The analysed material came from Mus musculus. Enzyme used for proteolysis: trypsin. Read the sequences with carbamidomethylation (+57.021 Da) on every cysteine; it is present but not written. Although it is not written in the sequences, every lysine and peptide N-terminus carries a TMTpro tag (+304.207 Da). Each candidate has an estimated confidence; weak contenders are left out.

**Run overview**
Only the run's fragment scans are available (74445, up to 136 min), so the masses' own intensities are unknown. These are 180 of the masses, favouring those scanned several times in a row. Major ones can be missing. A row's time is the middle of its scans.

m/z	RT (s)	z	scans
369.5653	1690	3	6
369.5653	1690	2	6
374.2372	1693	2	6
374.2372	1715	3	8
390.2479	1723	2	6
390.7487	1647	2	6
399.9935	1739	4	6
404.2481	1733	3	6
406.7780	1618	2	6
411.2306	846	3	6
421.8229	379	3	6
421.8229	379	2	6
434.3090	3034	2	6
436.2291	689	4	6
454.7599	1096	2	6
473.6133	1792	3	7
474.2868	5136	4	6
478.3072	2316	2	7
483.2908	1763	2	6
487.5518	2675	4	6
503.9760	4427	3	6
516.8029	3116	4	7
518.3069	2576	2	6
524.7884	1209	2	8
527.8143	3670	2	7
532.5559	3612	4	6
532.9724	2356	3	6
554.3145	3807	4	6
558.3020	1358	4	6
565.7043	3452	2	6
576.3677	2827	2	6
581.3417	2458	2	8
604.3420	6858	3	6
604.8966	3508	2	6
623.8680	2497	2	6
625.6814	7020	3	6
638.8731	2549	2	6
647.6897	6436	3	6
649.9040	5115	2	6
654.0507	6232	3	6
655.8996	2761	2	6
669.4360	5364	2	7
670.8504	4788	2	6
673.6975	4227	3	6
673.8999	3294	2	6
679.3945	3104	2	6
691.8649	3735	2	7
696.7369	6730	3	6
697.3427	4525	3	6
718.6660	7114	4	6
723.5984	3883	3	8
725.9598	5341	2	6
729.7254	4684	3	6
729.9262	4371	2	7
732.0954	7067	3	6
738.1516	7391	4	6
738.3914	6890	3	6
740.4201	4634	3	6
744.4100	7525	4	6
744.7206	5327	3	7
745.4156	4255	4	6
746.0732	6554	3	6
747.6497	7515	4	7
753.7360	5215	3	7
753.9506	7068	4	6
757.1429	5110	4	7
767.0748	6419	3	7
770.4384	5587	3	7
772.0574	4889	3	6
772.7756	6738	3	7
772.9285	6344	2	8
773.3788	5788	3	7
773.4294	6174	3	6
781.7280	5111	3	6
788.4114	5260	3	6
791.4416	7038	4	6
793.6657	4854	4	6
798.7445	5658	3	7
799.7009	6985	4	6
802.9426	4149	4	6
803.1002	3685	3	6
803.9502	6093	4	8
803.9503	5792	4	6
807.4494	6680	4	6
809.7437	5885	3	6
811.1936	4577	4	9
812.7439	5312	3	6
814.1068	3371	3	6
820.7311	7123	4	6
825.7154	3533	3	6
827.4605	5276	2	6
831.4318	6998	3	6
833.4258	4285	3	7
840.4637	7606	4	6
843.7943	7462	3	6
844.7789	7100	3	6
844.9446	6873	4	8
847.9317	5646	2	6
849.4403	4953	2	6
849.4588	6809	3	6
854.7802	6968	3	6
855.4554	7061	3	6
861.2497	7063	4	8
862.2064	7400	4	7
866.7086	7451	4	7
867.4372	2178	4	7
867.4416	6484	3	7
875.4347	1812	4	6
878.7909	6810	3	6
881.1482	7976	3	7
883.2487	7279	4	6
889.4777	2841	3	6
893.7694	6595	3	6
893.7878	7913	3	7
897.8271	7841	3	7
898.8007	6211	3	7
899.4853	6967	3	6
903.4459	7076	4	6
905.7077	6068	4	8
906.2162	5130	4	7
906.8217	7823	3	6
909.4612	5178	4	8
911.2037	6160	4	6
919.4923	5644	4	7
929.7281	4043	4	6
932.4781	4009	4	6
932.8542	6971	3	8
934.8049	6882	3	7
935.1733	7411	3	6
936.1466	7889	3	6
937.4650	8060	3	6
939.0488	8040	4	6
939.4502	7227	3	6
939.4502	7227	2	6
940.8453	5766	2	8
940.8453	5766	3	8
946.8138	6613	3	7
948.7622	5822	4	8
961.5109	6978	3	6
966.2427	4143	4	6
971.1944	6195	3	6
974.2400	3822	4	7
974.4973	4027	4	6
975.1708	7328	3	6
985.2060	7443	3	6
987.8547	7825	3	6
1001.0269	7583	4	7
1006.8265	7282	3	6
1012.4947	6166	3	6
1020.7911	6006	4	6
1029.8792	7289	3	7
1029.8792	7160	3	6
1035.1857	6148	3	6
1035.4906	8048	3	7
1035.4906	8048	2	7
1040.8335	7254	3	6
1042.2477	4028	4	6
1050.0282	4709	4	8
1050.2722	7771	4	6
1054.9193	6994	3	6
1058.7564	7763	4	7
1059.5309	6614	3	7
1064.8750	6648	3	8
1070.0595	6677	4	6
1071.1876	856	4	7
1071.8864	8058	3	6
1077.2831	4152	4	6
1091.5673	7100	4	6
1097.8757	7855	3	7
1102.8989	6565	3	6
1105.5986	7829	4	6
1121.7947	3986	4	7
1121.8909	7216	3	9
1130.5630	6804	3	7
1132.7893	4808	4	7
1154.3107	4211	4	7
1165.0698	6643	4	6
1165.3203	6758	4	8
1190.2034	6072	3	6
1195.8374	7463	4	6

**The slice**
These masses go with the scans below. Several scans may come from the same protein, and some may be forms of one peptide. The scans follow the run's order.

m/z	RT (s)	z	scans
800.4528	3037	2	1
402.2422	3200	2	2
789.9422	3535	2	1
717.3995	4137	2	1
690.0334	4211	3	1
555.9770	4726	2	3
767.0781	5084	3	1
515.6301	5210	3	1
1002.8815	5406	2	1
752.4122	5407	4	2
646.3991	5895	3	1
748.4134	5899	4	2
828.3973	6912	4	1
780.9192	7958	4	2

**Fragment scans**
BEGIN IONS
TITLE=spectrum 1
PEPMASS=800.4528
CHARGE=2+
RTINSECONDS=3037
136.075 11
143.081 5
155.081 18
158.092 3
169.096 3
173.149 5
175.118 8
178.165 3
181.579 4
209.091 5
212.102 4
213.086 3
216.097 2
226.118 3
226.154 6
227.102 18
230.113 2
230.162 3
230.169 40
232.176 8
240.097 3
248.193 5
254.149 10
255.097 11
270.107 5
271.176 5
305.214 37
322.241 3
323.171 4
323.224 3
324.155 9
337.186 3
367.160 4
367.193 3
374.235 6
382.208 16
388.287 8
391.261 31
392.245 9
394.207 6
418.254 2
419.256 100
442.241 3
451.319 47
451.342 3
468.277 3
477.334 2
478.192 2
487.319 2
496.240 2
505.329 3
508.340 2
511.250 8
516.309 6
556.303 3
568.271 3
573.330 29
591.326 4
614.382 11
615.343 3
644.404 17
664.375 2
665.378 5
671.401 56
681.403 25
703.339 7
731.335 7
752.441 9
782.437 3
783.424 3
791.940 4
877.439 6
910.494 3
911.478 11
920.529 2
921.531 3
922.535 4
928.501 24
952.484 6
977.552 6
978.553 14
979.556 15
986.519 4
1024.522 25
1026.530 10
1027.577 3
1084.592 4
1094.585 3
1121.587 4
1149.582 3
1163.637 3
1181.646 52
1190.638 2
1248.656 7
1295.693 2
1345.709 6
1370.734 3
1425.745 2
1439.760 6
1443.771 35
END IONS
Fragment assignments: 419.256 (b1); 671.401 (y3); 1181.646 (y8); 451.319 (y1); 305.214 (intact tag); 391.261 (a1); 573.330 (b3); 928.501 (y5); 155.081 (internal-PG); 382.208 (internal-PGVQ); 136.075 (Imm-Y); 614.382 (y2); 254.149 (internal-PGV); 511.250 (internal-PGVQE); 516.309 (b2); 1084.592 (y7); 1121.587 (a8); 591.326 (y8++); 986.519 (b7); 791.940 (precursor-NH3++); 910.494 (y5-H2O); 556.303 (b3-NH3); 783.424 (b5-NH3); 1149.582 (b8); 568.271 (internal-PGVQEG); 1163.637 (y8-H2O); 782.437 (y4-H2O); 1027.577 (y6); 478.192 (internal-QEGY)
Best hit: NPGVQEGYK (prob. 0.99)

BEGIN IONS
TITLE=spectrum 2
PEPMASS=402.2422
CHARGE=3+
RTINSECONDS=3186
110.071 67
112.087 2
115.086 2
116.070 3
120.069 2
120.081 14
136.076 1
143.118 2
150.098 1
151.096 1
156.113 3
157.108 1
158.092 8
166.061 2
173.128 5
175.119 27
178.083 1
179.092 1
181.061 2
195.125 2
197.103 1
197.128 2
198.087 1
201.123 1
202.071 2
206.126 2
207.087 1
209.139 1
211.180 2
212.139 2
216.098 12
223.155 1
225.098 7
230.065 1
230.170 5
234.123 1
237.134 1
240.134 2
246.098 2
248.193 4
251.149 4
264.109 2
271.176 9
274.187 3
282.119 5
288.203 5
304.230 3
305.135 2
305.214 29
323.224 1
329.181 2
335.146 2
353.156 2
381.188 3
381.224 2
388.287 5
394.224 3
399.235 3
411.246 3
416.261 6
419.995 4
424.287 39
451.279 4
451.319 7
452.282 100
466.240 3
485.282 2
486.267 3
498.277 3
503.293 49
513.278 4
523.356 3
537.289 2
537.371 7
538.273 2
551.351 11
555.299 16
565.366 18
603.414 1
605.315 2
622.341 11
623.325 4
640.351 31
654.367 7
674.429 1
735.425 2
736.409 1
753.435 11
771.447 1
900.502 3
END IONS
Fragment assignments: 452.282 (b1); 110.071 (Imm-H); 424.287 (a1); 305.214 (intact tag); 175.119 (y1); 555.299 (y5); 120.081 (Imm-F); 753.435 (y7); 551.351 (b2); 158.092 (y1-NH3); 225.098 (internal-SH); 654.367 (y6); 282.119 (internal-GSH); 381.188 (internal-VGSH); 523.356 (a2); 274.187 (y2); 411.246 (y3); 498.277 (y4); 112.087 (Imm-R-NH3); 206.126 (y3++); 264.109 (internal-GSH-H2O); 735.425 (y7-H2O); 538.273 (y5-NH3); 537.289 (y5-H2O); 237.134 (internal-HV); 209.139 (internal-HV-CO); 207.087 (internal-SH-H2O); 197.103 (internal-SH-CO); 736.409 (y7-NH3); 157.108 (y1-H2O)
Best hit: FVVGSHVR (prob. 0.99)

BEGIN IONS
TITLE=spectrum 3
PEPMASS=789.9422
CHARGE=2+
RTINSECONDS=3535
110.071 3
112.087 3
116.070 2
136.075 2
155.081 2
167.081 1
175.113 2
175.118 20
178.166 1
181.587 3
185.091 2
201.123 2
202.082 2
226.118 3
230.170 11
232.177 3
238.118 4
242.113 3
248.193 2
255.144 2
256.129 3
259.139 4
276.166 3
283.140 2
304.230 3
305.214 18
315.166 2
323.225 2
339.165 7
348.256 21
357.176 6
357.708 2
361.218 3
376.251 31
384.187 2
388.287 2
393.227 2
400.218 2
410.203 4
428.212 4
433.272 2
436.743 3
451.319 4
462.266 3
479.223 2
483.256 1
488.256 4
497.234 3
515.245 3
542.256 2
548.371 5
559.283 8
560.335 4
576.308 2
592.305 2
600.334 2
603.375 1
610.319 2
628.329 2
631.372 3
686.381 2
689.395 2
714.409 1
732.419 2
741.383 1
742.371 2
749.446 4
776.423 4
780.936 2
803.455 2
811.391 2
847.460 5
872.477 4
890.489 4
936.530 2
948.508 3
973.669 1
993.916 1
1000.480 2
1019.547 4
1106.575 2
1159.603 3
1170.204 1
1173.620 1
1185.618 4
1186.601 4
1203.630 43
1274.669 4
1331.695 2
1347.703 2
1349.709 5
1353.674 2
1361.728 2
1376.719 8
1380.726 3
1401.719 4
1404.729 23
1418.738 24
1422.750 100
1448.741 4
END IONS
Fragment assignments: 1203.630 (y12); 376.251 (b1); 348.256 (a1); 175.118 (y1); 305.214 (intact tag); 559.283 (y5-NH3); 357.176 (internal-PSAT); 847.460 (y8); 890.489 (b7); 1186.601 (y12-NH3); 1019.547 (y10); 259.139 (y2-NH3); 776.423 (y7); 1185.618 (y12-H2O); 238.118 (internal-PSA-H2O); 428.212 (internal-PSATA); 560.335 (b3); 872.477 (b7-H2O); 631.372 (b4); 276.166 (y2); 948.508 (y9); 256.129 (internal-PSA); 462.266 (y4); 112.087 (Imm-R-NH3); 515.245 (internal-PSATAS); 803.455 (b6); 1106.575 (y11); 576.308 (y5); 689.395 (y6); 315.166 (internal-SLN); 732.419 (b5); 780.936 (precursor-H2O++); 603.375 (a4); 714.409 (b5-H2O)
Best hit: APSATASLNSVTR (prob. 0.99)

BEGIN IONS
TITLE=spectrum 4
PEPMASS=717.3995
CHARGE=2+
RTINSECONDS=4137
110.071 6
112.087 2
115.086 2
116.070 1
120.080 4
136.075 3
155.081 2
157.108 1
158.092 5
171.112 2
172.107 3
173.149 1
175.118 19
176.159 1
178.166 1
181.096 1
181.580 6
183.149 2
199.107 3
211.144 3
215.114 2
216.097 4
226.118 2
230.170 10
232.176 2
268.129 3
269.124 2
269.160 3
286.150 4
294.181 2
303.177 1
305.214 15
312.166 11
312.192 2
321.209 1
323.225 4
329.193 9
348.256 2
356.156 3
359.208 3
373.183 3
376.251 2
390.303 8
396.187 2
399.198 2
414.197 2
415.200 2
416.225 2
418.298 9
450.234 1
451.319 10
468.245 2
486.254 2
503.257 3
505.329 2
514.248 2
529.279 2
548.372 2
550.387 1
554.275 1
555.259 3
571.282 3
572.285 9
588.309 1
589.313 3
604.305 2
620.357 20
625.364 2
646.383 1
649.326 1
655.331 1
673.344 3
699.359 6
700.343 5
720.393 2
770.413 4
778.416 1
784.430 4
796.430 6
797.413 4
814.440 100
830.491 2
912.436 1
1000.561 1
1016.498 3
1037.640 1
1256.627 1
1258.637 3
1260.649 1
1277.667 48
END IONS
Fragment assignments: 814.440 (y8); 620.357 (b3); 175.118 (y1); 305.214 (intact tag); 312.166 (y3-NH3); 418.298 (b1); 329.193 (y3); 390.303 (a1); 796.430 (y8-H2O); 158.092 (y1-NH3); 797.413 (y8-NH3); 503.257 (y5); 1016.498 (y10); 211.144 (internal-PL); 416.225 (y4); 183.149 (internal-PL-CO); 399.198 (y4-NH3); 505.329 (b2); 294.181 (internal-PLT-H2O); 112.087 (Imm-R-NH3); 312.192 (internal-PLT); 830.491 (b5); 215.114 (y2-NH3); 486.254 (internal-PLTSS); 155.081 (internal-PG); 604.305 (y6); 912.436 (y9-NH3); 1000.561 (b7-H2O); 157.108 (y1-H2O)
Best hit: ISDPLTSSPGR (prob. 0.99)

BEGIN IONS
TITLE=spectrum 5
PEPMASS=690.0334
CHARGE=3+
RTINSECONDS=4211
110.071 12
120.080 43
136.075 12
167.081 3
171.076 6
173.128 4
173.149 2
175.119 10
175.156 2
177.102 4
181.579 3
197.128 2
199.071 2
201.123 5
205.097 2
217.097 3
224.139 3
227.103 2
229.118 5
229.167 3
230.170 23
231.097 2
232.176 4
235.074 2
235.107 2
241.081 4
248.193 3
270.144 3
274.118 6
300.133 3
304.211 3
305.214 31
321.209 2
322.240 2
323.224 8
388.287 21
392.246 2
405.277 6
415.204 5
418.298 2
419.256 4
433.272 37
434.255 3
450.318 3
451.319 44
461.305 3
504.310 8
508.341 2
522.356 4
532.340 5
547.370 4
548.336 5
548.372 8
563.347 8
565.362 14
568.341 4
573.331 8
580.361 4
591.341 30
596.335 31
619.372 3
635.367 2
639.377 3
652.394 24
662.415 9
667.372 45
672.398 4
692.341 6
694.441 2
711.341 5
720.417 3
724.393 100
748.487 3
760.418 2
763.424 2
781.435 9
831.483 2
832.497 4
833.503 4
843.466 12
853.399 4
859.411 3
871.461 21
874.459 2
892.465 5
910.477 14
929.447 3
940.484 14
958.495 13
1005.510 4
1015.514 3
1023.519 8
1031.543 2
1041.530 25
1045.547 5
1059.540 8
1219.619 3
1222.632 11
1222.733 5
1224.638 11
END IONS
Fragment assignments: 724.393 (b4); 667.372 (b3); 451.319 (y1); 120.080 (Imm-F); 433.272 (b1); 305.214 (intact tag); 596.335 (b2); 1041.530 (b7-H2O); 652.394 (y3); 871.461 (b5); 565.362 (y2); 910.477 (y5); 940.484 (b6-H2O); 958.495 (b6); 843.466 (a5); 136.075 (Imm-Y); 781.435 (y4); 1059.540 (b7); 405.277 (a1); 229.118 (internal-VE); 892.465 (y5-H2O); 201.123 (internal-TV); 548.336 (y2-NH3); 177.102 (internal-GF-CO); 173.128 (internal-TV-CO); 568.341 (a2); 639.377 (a3); 763.424 (y4-H2O); 635.367 (y3-NH3); 235.107 (internal-YA); 205.097 (internal-GF); 1031.543 (a7)
Best hit: QYAGFSTVEESNK (prob. 0.99)

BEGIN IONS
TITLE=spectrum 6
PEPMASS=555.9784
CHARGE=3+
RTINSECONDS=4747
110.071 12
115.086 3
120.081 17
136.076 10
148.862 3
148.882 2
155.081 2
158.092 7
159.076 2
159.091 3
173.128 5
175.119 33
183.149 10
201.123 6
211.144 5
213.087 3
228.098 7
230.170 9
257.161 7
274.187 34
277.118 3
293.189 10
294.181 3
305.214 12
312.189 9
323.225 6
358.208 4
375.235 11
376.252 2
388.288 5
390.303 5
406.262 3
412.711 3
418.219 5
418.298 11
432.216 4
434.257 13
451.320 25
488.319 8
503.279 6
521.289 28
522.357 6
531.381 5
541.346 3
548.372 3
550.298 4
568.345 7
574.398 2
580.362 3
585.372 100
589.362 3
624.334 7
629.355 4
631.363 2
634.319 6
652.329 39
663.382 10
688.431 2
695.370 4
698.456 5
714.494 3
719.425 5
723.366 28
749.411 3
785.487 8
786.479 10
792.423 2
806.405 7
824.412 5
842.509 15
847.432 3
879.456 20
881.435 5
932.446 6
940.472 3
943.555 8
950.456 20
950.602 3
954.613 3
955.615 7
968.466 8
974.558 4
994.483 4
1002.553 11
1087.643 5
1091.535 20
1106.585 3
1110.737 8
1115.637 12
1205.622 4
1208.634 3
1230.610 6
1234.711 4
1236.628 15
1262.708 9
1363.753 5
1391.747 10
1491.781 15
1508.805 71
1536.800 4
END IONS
Fragment assignments: 585.372 (y5); 652.329 (b3); 274.187 (y2); 175.119 (y1); 723.366 (b4); 521.289 (b2); 950.456 (b7-H2O); 842.509 (y8); 434.257 (b1); 305.214 (intact tag); 375.235 (y3); 293.189 (y5++); 183.149 (internal-IP-CO); 312.189 (internal-PIT); 968.466 (b7); 785.487 (y7); 488.319 (y4); 943.555 (y9); 806.405 (b5-H2O); 568.345 (y5-NH3); 624.334 (a3); 257.161 (y2-NH3); 158.092 (y1-NH3); 201.123 (internal-SI); 503.279 (b2-H2O); 634.319 (b3-H2O); 173.128 (internal-SI-CO); 698.456 (y6); 824.412 (b5); 211.144 (internal-IP); 881.435 (b6); 358.208 (y3-NH3); 550.298 (precursor-NH3+++); 695.370 (a4); 294.181 (internal-PIT-H2O); 406.262 (a1); 940.472 (a7); 159.076 (internal-TG)
Best hit: ESMATGSIPITVR (prob. 0.99)

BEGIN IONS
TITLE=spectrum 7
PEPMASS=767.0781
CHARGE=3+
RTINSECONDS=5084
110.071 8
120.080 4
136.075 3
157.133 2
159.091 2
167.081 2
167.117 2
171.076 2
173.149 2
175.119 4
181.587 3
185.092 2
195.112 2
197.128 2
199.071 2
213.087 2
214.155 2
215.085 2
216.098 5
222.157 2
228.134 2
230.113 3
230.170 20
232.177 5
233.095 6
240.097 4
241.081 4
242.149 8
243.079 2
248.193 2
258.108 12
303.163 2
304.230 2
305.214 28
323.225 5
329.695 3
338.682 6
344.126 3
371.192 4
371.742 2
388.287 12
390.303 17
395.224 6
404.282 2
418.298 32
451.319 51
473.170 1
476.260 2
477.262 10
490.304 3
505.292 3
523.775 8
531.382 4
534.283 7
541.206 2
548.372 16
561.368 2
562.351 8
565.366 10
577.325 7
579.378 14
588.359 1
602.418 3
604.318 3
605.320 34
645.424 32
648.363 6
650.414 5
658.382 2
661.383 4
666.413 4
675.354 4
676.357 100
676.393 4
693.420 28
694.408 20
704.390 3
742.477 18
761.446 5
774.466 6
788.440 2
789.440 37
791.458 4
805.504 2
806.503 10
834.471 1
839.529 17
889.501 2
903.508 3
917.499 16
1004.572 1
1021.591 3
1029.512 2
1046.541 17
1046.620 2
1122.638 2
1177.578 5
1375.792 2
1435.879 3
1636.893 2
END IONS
Fragment assignments: 676.357 (b5); 451.319 (y1); 789.440 (b6); 605.320 (b4); 305.214 (intact tag); 693.420 (y3); 1046.541 (b8); 917.499 (b7); 579.378 (y2); 258.108 (internal-QE); 806.503 (y4); 477.262 (b2); 562.351 (y2-NH3); 242.149 (internal-LQ); 534.283 (b3); 577.325 (a4); 648.363 (a5); 233.095 (internal-MT); 761.446 (a6); 216.098 (internal-SQ); 1177.578 (b9); 676.393 (y3-NH3); 240.097 (internal-QE-H2O); 371.192 (internal-LQE); 230.113 (internal-QE-CO); 1021.591 (y6); 215.085 (internal-MT-H2O); 561.368 (y2-H2O); 1029.512 (b8-NH3); 1122.638 (y7); 214.155 (internal-LQ-CO); 889.501 (a7); 228.134 (internal-IN); 1004.572 (y6-NH3)
Best hit: GDGAALQEMTSQINQK (prob. 0.99)

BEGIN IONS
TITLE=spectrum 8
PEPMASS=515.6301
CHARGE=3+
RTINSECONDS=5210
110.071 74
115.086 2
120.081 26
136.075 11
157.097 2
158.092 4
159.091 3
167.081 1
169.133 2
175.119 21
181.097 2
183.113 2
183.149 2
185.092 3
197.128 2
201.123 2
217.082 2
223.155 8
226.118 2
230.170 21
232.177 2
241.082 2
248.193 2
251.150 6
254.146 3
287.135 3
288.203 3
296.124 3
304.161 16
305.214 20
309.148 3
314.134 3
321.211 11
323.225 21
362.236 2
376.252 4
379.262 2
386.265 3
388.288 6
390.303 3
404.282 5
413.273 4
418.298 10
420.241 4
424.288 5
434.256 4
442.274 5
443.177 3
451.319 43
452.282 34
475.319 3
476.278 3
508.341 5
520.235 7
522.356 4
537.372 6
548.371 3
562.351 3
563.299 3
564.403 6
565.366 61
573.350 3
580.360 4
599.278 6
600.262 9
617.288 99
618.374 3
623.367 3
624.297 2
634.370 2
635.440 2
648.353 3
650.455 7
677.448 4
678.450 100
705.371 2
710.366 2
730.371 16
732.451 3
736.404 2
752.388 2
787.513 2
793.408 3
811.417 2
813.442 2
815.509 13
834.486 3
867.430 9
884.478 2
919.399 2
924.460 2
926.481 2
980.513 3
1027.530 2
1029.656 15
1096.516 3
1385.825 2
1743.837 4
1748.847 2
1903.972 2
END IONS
Fragment assignments: 678.450 (b3); 617.288 (y5); 110.071 (Imm-H); 565.366 (b2); 452.282 (b1); 120.081 (Imm-F); 175.119 (y1); 305.214 (intact tag); 730.371 (y6); 304.161 (y2); 815.509 (b4); 600.262 (y5-NH3); 867.430 (y7); 223.155 (internal-LH-CO); 520.235 (y4); 650.455 (a3); 251.150 (internal-LH); 537.372 (a2); 599.278 (y5-H2O); 424.288 (a1); 158.092 (y1-NH3); 309.148 (y5++); 443.177 (internal-PSEE); 314.134 (internal-PSE); 185.092 (internal-PS); 296.124 (internal-PSE-H2O); 287.135 (y2-NH3); 980.513 (y8); 787.513 (a4); 217.082 (internal-SE); 157.097 (internal-PS-CO); 167.081 (internal-PS-H2O)
Best hit: FILHIPSEER (prob. 0.99)

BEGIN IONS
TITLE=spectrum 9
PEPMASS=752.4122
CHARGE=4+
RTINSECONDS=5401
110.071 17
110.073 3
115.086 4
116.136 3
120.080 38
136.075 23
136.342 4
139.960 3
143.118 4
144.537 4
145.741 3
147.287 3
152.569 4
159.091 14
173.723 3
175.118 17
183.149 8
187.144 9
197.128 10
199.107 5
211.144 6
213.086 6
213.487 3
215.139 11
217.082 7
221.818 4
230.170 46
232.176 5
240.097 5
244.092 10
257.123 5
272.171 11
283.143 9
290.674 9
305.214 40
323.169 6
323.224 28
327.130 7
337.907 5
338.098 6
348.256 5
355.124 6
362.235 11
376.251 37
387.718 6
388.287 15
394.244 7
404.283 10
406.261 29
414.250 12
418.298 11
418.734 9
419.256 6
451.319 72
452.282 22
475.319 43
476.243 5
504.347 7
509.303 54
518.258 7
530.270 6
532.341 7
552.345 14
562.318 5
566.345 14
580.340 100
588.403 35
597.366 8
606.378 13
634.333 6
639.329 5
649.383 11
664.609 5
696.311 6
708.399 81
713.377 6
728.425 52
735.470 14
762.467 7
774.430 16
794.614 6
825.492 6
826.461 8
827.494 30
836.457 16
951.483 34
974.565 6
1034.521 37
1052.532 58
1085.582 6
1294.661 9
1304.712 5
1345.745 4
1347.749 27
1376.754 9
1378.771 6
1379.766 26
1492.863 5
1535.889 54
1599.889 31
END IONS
Fragment assignments: 580.340 (b3); 708.399 (b4); 451.319 (y1); 1052.532 (b7); 1535.889 (y8-CH4SO); 509.303 (b2); 305.214 (intact tag); 120.080 (Imm-F); 1034.521 (b7-H2O); 951.483 (b6); 1599.889 (y8); 452.282 (b1); 836.457 (b5); 774.430 (internal-PEKD); 552.345 (a3); 566.345 (y2); 649.383 (y3-CH4SO); 1294.661 (b9); 826.461 (y4); 762.467 (y4-CH4SO); 713.377 (y3); 257.123 (internal-GAQ)
Best hit: FGAQQDTIEIPEKDLM(+15.99)DK (prob. 0.99)

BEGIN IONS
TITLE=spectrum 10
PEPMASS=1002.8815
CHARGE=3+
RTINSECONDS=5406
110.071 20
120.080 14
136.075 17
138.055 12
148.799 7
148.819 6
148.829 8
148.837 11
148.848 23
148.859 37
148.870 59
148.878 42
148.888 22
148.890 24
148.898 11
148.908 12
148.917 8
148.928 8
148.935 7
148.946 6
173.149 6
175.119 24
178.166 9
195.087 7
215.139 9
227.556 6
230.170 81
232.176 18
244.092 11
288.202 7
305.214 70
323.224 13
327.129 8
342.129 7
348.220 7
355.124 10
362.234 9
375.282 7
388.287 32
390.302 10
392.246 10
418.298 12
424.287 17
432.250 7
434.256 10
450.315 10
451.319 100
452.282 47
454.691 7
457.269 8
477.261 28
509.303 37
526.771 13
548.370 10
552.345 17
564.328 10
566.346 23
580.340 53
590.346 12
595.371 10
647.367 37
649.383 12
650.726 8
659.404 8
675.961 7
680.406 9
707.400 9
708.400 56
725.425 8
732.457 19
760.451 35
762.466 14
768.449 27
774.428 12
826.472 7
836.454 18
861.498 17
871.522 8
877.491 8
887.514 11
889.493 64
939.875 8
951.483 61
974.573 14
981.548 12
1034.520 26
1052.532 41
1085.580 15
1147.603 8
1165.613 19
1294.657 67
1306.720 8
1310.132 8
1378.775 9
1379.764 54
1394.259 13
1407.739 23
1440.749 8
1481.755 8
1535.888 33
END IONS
The same neutral mass as scan 9, at another charge and at about the same time. The peaks in common include scan 9's b4, b5, b6, b7, b9, y1, y2 and y4.
Fragment assignments: 451.319 (y1); 305.214 (intact tag); 1294.657 (b9); 951.483 (b6); 708.400 (b4); 580.340 (b3); 452.282 (b1); 1052.532 (b7); 509.303 (b2); 1535.888 (y8-CH4SO); 1034.520 (b7-H2O); 566.346 (y2); 1407.739 (b10); 1165.613 (b8); 836.454 (b5); 424.287 (a1); 552.345 (a3); 120.080 (Imm-F); 762.466 (y4-CH4SO); 649.383 (y3-CH4SO); 981.548 (precursor-CH4SO+++); 774.428 (internal-PEKD); 887.514 (internal-PEKDL); 680.406 (a4); 1147.603 (b8-H2O); 659.404 (internal-PEK); 877.491 (y5-CH4SO); 826.472 (y4)
Best hit: FGAQQDTIEIPEKDLM(+15.99)DK (prob. 0.99)

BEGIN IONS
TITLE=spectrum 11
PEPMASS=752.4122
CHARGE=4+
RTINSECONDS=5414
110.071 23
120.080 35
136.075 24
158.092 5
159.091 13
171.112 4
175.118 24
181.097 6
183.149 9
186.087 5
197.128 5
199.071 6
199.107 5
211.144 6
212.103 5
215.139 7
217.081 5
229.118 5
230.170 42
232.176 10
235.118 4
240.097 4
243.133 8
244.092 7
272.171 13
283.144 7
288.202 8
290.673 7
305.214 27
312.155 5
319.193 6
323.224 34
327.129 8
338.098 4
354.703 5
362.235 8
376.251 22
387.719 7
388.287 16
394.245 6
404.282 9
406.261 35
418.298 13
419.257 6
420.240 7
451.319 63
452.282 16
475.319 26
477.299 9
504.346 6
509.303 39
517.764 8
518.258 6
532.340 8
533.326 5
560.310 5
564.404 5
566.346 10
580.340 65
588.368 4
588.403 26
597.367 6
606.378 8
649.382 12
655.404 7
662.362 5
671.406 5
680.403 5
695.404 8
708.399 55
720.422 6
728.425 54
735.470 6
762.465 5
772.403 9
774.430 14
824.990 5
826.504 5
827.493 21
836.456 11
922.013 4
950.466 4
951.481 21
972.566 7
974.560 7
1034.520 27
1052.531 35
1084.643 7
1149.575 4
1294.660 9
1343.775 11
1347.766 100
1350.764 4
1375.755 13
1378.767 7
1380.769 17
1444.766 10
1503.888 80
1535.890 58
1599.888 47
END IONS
The same precursor as scan 9 and at about the same time. The peaks in common include that scan's b4, b5, b6, b7, b9, y1, y2 and y8.
Fragment assignments: 580.340 (b3); 451.319 (y1); 1535.890 (y8-CH4SO); 708.399 (b4); 1599.888 (y8); 509.303 (b2); 120.080 (Imm-F); 1052.531 (b7); 305.214 (intact tag); 1034.520 (b7-H2O); 951.481 (b6); 452.282 (b1); 774.430 (internal-PEKD); 649.382 (y3-CH4SO); 836.456 (b5); 566.346 (y2); 1294.660 (b9); 680.403 (a4); 762.465 (y4-CH4SO)
Best hit: FGAQQDTIEIPEKDLM(+15.99)DK (prob. 0.99)

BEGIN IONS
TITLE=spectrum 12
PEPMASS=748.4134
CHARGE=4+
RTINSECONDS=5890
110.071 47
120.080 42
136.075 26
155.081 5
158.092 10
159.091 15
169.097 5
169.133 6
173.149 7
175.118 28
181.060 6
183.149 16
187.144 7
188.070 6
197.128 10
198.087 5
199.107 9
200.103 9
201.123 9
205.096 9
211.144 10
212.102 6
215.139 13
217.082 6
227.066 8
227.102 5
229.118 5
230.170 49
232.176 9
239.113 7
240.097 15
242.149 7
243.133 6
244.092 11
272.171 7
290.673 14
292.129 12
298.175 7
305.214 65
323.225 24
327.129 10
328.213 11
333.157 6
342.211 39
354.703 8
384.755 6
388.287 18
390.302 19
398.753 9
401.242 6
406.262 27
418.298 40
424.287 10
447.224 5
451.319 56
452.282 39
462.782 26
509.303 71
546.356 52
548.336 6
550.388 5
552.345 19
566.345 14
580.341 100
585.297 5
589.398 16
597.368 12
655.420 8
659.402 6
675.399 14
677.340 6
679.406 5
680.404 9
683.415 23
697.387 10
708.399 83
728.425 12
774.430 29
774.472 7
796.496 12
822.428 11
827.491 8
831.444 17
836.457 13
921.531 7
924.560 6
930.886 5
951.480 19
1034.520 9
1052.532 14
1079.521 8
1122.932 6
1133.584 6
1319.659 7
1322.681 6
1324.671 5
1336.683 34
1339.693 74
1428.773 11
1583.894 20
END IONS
Relative to scan 9, this peptide measures about 16.00 Da lighter. Recurring here: scan 9's b2, b3, b4, b5, b6, b7, y1 and y2. Shifted by that mass: scan 9's y3 to 697.387, y8 to 1583.894.
Fragment assignments: 580.341 (b3); 708.399 (b4); 509.303 (b2); 305.214 (intact tag); 451.319 (y1); 120.080 (Imm-F); 452.282 (b1); 774.430 (internal-PEKD); 1583.894 (y8); 552.345 (a3); 951.480 (b6); 1052.532 (b7); 566.345 (y2); 836.457 (b5); 424.287 (a1); 697.387 (y3); 680.404 (a4); 1034.520 (b7-H2O); 659.402 (internal-PEK); 548.336 (y2-H2O); 679.406 (y6++)
Best hit: FGAQQDTIEIPEKDLMDK (prob. 0.99)
Likely interfering peptide: LQEVFGCAIR (2+), giving 175.118 (y1); 546.356 (b2); 675.399 (b3); 774.472 (b4); 822.428 (y7); 921.531 (b5); 1079.521 (y9)

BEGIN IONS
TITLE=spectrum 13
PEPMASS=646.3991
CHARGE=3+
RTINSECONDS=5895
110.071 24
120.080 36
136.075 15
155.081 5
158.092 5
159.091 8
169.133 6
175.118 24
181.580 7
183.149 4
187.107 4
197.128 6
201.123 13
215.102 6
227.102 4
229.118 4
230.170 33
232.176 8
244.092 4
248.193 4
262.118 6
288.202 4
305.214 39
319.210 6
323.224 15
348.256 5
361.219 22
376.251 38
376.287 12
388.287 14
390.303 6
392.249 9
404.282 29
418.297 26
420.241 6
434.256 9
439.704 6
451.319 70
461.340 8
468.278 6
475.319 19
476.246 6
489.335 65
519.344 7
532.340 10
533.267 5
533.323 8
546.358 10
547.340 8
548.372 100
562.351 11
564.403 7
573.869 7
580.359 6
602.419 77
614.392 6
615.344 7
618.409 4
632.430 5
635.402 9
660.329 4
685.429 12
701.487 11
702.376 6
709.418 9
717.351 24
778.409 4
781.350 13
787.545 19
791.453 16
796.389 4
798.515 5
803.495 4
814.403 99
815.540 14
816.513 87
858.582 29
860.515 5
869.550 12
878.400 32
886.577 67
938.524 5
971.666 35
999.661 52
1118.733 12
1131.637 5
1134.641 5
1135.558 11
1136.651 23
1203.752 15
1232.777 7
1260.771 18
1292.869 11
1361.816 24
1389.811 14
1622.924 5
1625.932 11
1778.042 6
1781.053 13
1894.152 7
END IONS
Fragment assignments: 548.372 (y2); 451.319 (y1); 886.577 (b6); 999.661 (b7); 305.214 (intact tag); 120.080 (Imm-F); 971.666 (a7); 858.582 (a6); 1361.816 (a11); 787.545 (a5); 1260.771 (b10); 791.453 (y5); 1203.752 (b9); 815.540 (b5); 1389.811 (b11); 869.550 (b6-NH3); 685.429 (b4-NH3); 1232.777 (a10); 573.869 (b8++); 614.392 (b3-NH3); 262.118 (internal-FGG); 798.515 (b5-NH3); 938.524 (y6); 244.092 (internal-GGE)
Best hit: RGLALALFGGEPK (prob. 0.99)

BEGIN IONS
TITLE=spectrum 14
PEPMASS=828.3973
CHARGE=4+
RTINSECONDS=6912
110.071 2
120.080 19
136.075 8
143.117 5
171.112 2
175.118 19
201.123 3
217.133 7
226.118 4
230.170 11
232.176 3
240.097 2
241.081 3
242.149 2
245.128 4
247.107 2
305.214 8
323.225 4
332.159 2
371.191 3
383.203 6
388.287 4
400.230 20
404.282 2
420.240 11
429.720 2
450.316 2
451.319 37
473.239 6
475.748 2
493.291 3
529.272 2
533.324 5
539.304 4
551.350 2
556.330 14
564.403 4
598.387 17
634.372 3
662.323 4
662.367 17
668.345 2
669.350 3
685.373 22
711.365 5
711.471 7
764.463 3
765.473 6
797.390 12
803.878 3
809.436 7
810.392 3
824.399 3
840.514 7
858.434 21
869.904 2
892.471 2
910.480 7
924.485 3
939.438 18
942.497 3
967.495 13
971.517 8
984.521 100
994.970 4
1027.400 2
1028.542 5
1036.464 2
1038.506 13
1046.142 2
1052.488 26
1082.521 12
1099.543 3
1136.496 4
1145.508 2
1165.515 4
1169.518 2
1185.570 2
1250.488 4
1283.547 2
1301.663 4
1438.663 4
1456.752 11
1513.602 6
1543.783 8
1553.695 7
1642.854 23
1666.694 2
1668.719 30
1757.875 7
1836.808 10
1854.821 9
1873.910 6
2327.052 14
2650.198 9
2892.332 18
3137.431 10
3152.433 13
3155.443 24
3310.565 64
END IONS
Fragment assignments: 984.521 (y8); 3310.565 (precursor); 1668.719 (b11); 1642.854 (y14); 685.373 (y5); 400.230 (y3); 120.080 (Imm-F); 175.118 (y1); 662.367 (b3); 2327.052 (b17); 556.330 (y4); 967.495 (y8-NH3); 797.390 (y6-NH3); 1082.521 (y9-NH3); 420.240 (b1); 1456.752 (y12); 1836.808 (b13-H2O); 1854.821 (b13); 305.214 (intact tag); 1543.783 (y13); 136.075 (Imm-Y); 910.480 (b5); 809.436 (b4); 1757.875 (y15); 1553.695 (b10); 217.133 (internal-PF-CO); 473.239 (internal-PFLD); 383.203 (y3-NH3); 143.117 (internal-GL-CO); 533.324 (b2); 539.304 (y4-NH3); 226.118 (internal-PQ); 1438.663 (b9); 245.128 (internal-PF); 1099.543 (y9); 634.372 (a3); 668.345 (y5-NH3); 892.471 (b5-H2O); 171.112 (internal-GL); 332.159 (internal-SPF)
Best hit: DLEFTIYDDDDVSPFLDGLEERPQR with a sodium ion in place of a proton (+21.982 Da) (unlocalised) (prob. 0.90)

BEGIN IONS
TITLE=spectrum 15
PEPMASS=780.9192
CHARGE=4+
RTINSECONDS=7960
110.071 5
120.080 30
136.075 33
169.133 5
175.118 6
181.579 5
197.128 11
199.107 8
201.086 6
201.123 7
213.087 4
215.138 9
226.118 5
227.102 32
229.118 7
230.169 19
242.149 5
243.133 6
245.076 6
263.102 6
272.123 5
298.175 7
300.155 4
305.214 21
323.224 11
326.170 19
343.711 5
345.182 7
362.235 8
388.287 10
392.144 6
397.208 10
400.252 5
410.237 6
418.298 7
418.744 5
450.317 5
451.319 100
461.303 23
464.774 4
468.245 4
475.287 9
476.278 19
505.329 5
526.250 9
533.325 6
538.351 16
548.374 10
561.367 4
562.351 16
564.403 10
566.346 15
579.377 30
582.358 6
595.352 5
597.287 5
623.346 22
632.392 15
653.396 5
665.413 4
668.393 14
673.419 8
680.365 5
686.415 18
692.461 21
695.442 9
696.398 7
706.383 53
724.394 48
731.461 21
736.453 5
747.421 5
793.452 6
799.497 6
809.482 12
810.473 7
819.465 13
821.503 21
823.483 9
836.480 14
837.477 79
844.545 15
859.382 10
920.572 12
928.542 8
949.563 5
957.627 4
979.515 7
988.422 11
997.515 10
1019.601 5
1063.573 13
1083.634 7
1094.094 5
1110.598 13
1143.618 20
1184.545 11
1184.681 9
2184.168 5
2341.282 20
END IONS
Fragment assignments: nothing assigned
Best hit: no peptide assigned

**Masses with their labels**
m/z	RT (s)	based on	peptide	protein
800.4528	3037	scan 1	NPGVQEGYK	Paics
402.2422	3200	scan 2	FVVGSHVR	Mcm2
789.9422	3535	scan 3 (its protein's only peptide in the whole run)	APSATASLNSVTR	Dnajc21 (rests on one peptide)
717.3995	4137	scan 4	ISDPLTSSPGR	Mcm2
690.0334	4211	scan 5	QYAGFSTVEESNK	Mmut
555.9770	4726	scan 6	ESMATGSIPITVR	Mcm2
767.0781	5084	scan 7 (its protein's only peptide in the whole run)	GDGAALQEMTSQINQK	Tsr2 (rests on one peptide)
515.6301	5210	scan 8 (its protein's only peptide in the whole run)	FILHIPSEER	Dcp2 (rests on one peptide)
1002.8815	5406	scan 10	FGAQQDTIEIPEKDLM(+15.99)DK	Mcm2
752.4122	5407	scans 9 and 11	FGAQQDTIEIPEKDLM(+15.99)DK	Mcm2
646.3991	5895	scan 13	RGLALALFGGEPK	Mcm2
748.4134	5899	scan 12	FGAQQDTIEIPEKDLMDK	Mcm2
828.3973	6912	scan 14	DLEFTIYDDDDVSPFLDGLEERPQR plus a sodium ion in place of a proton (+21.982 Da), site not determined	Psma1
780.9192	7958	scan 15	unknown	-

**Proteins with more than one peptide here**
- Scans 2, 4, 6, 9, 10, 11, 12 and 13: 5 peptides of DNA replication licensing factor MCM2 (Mcm2, P97310). These scans cover residues 20-30, 493-505, 678-685, 753-765 and 851-868 of its 904 residues.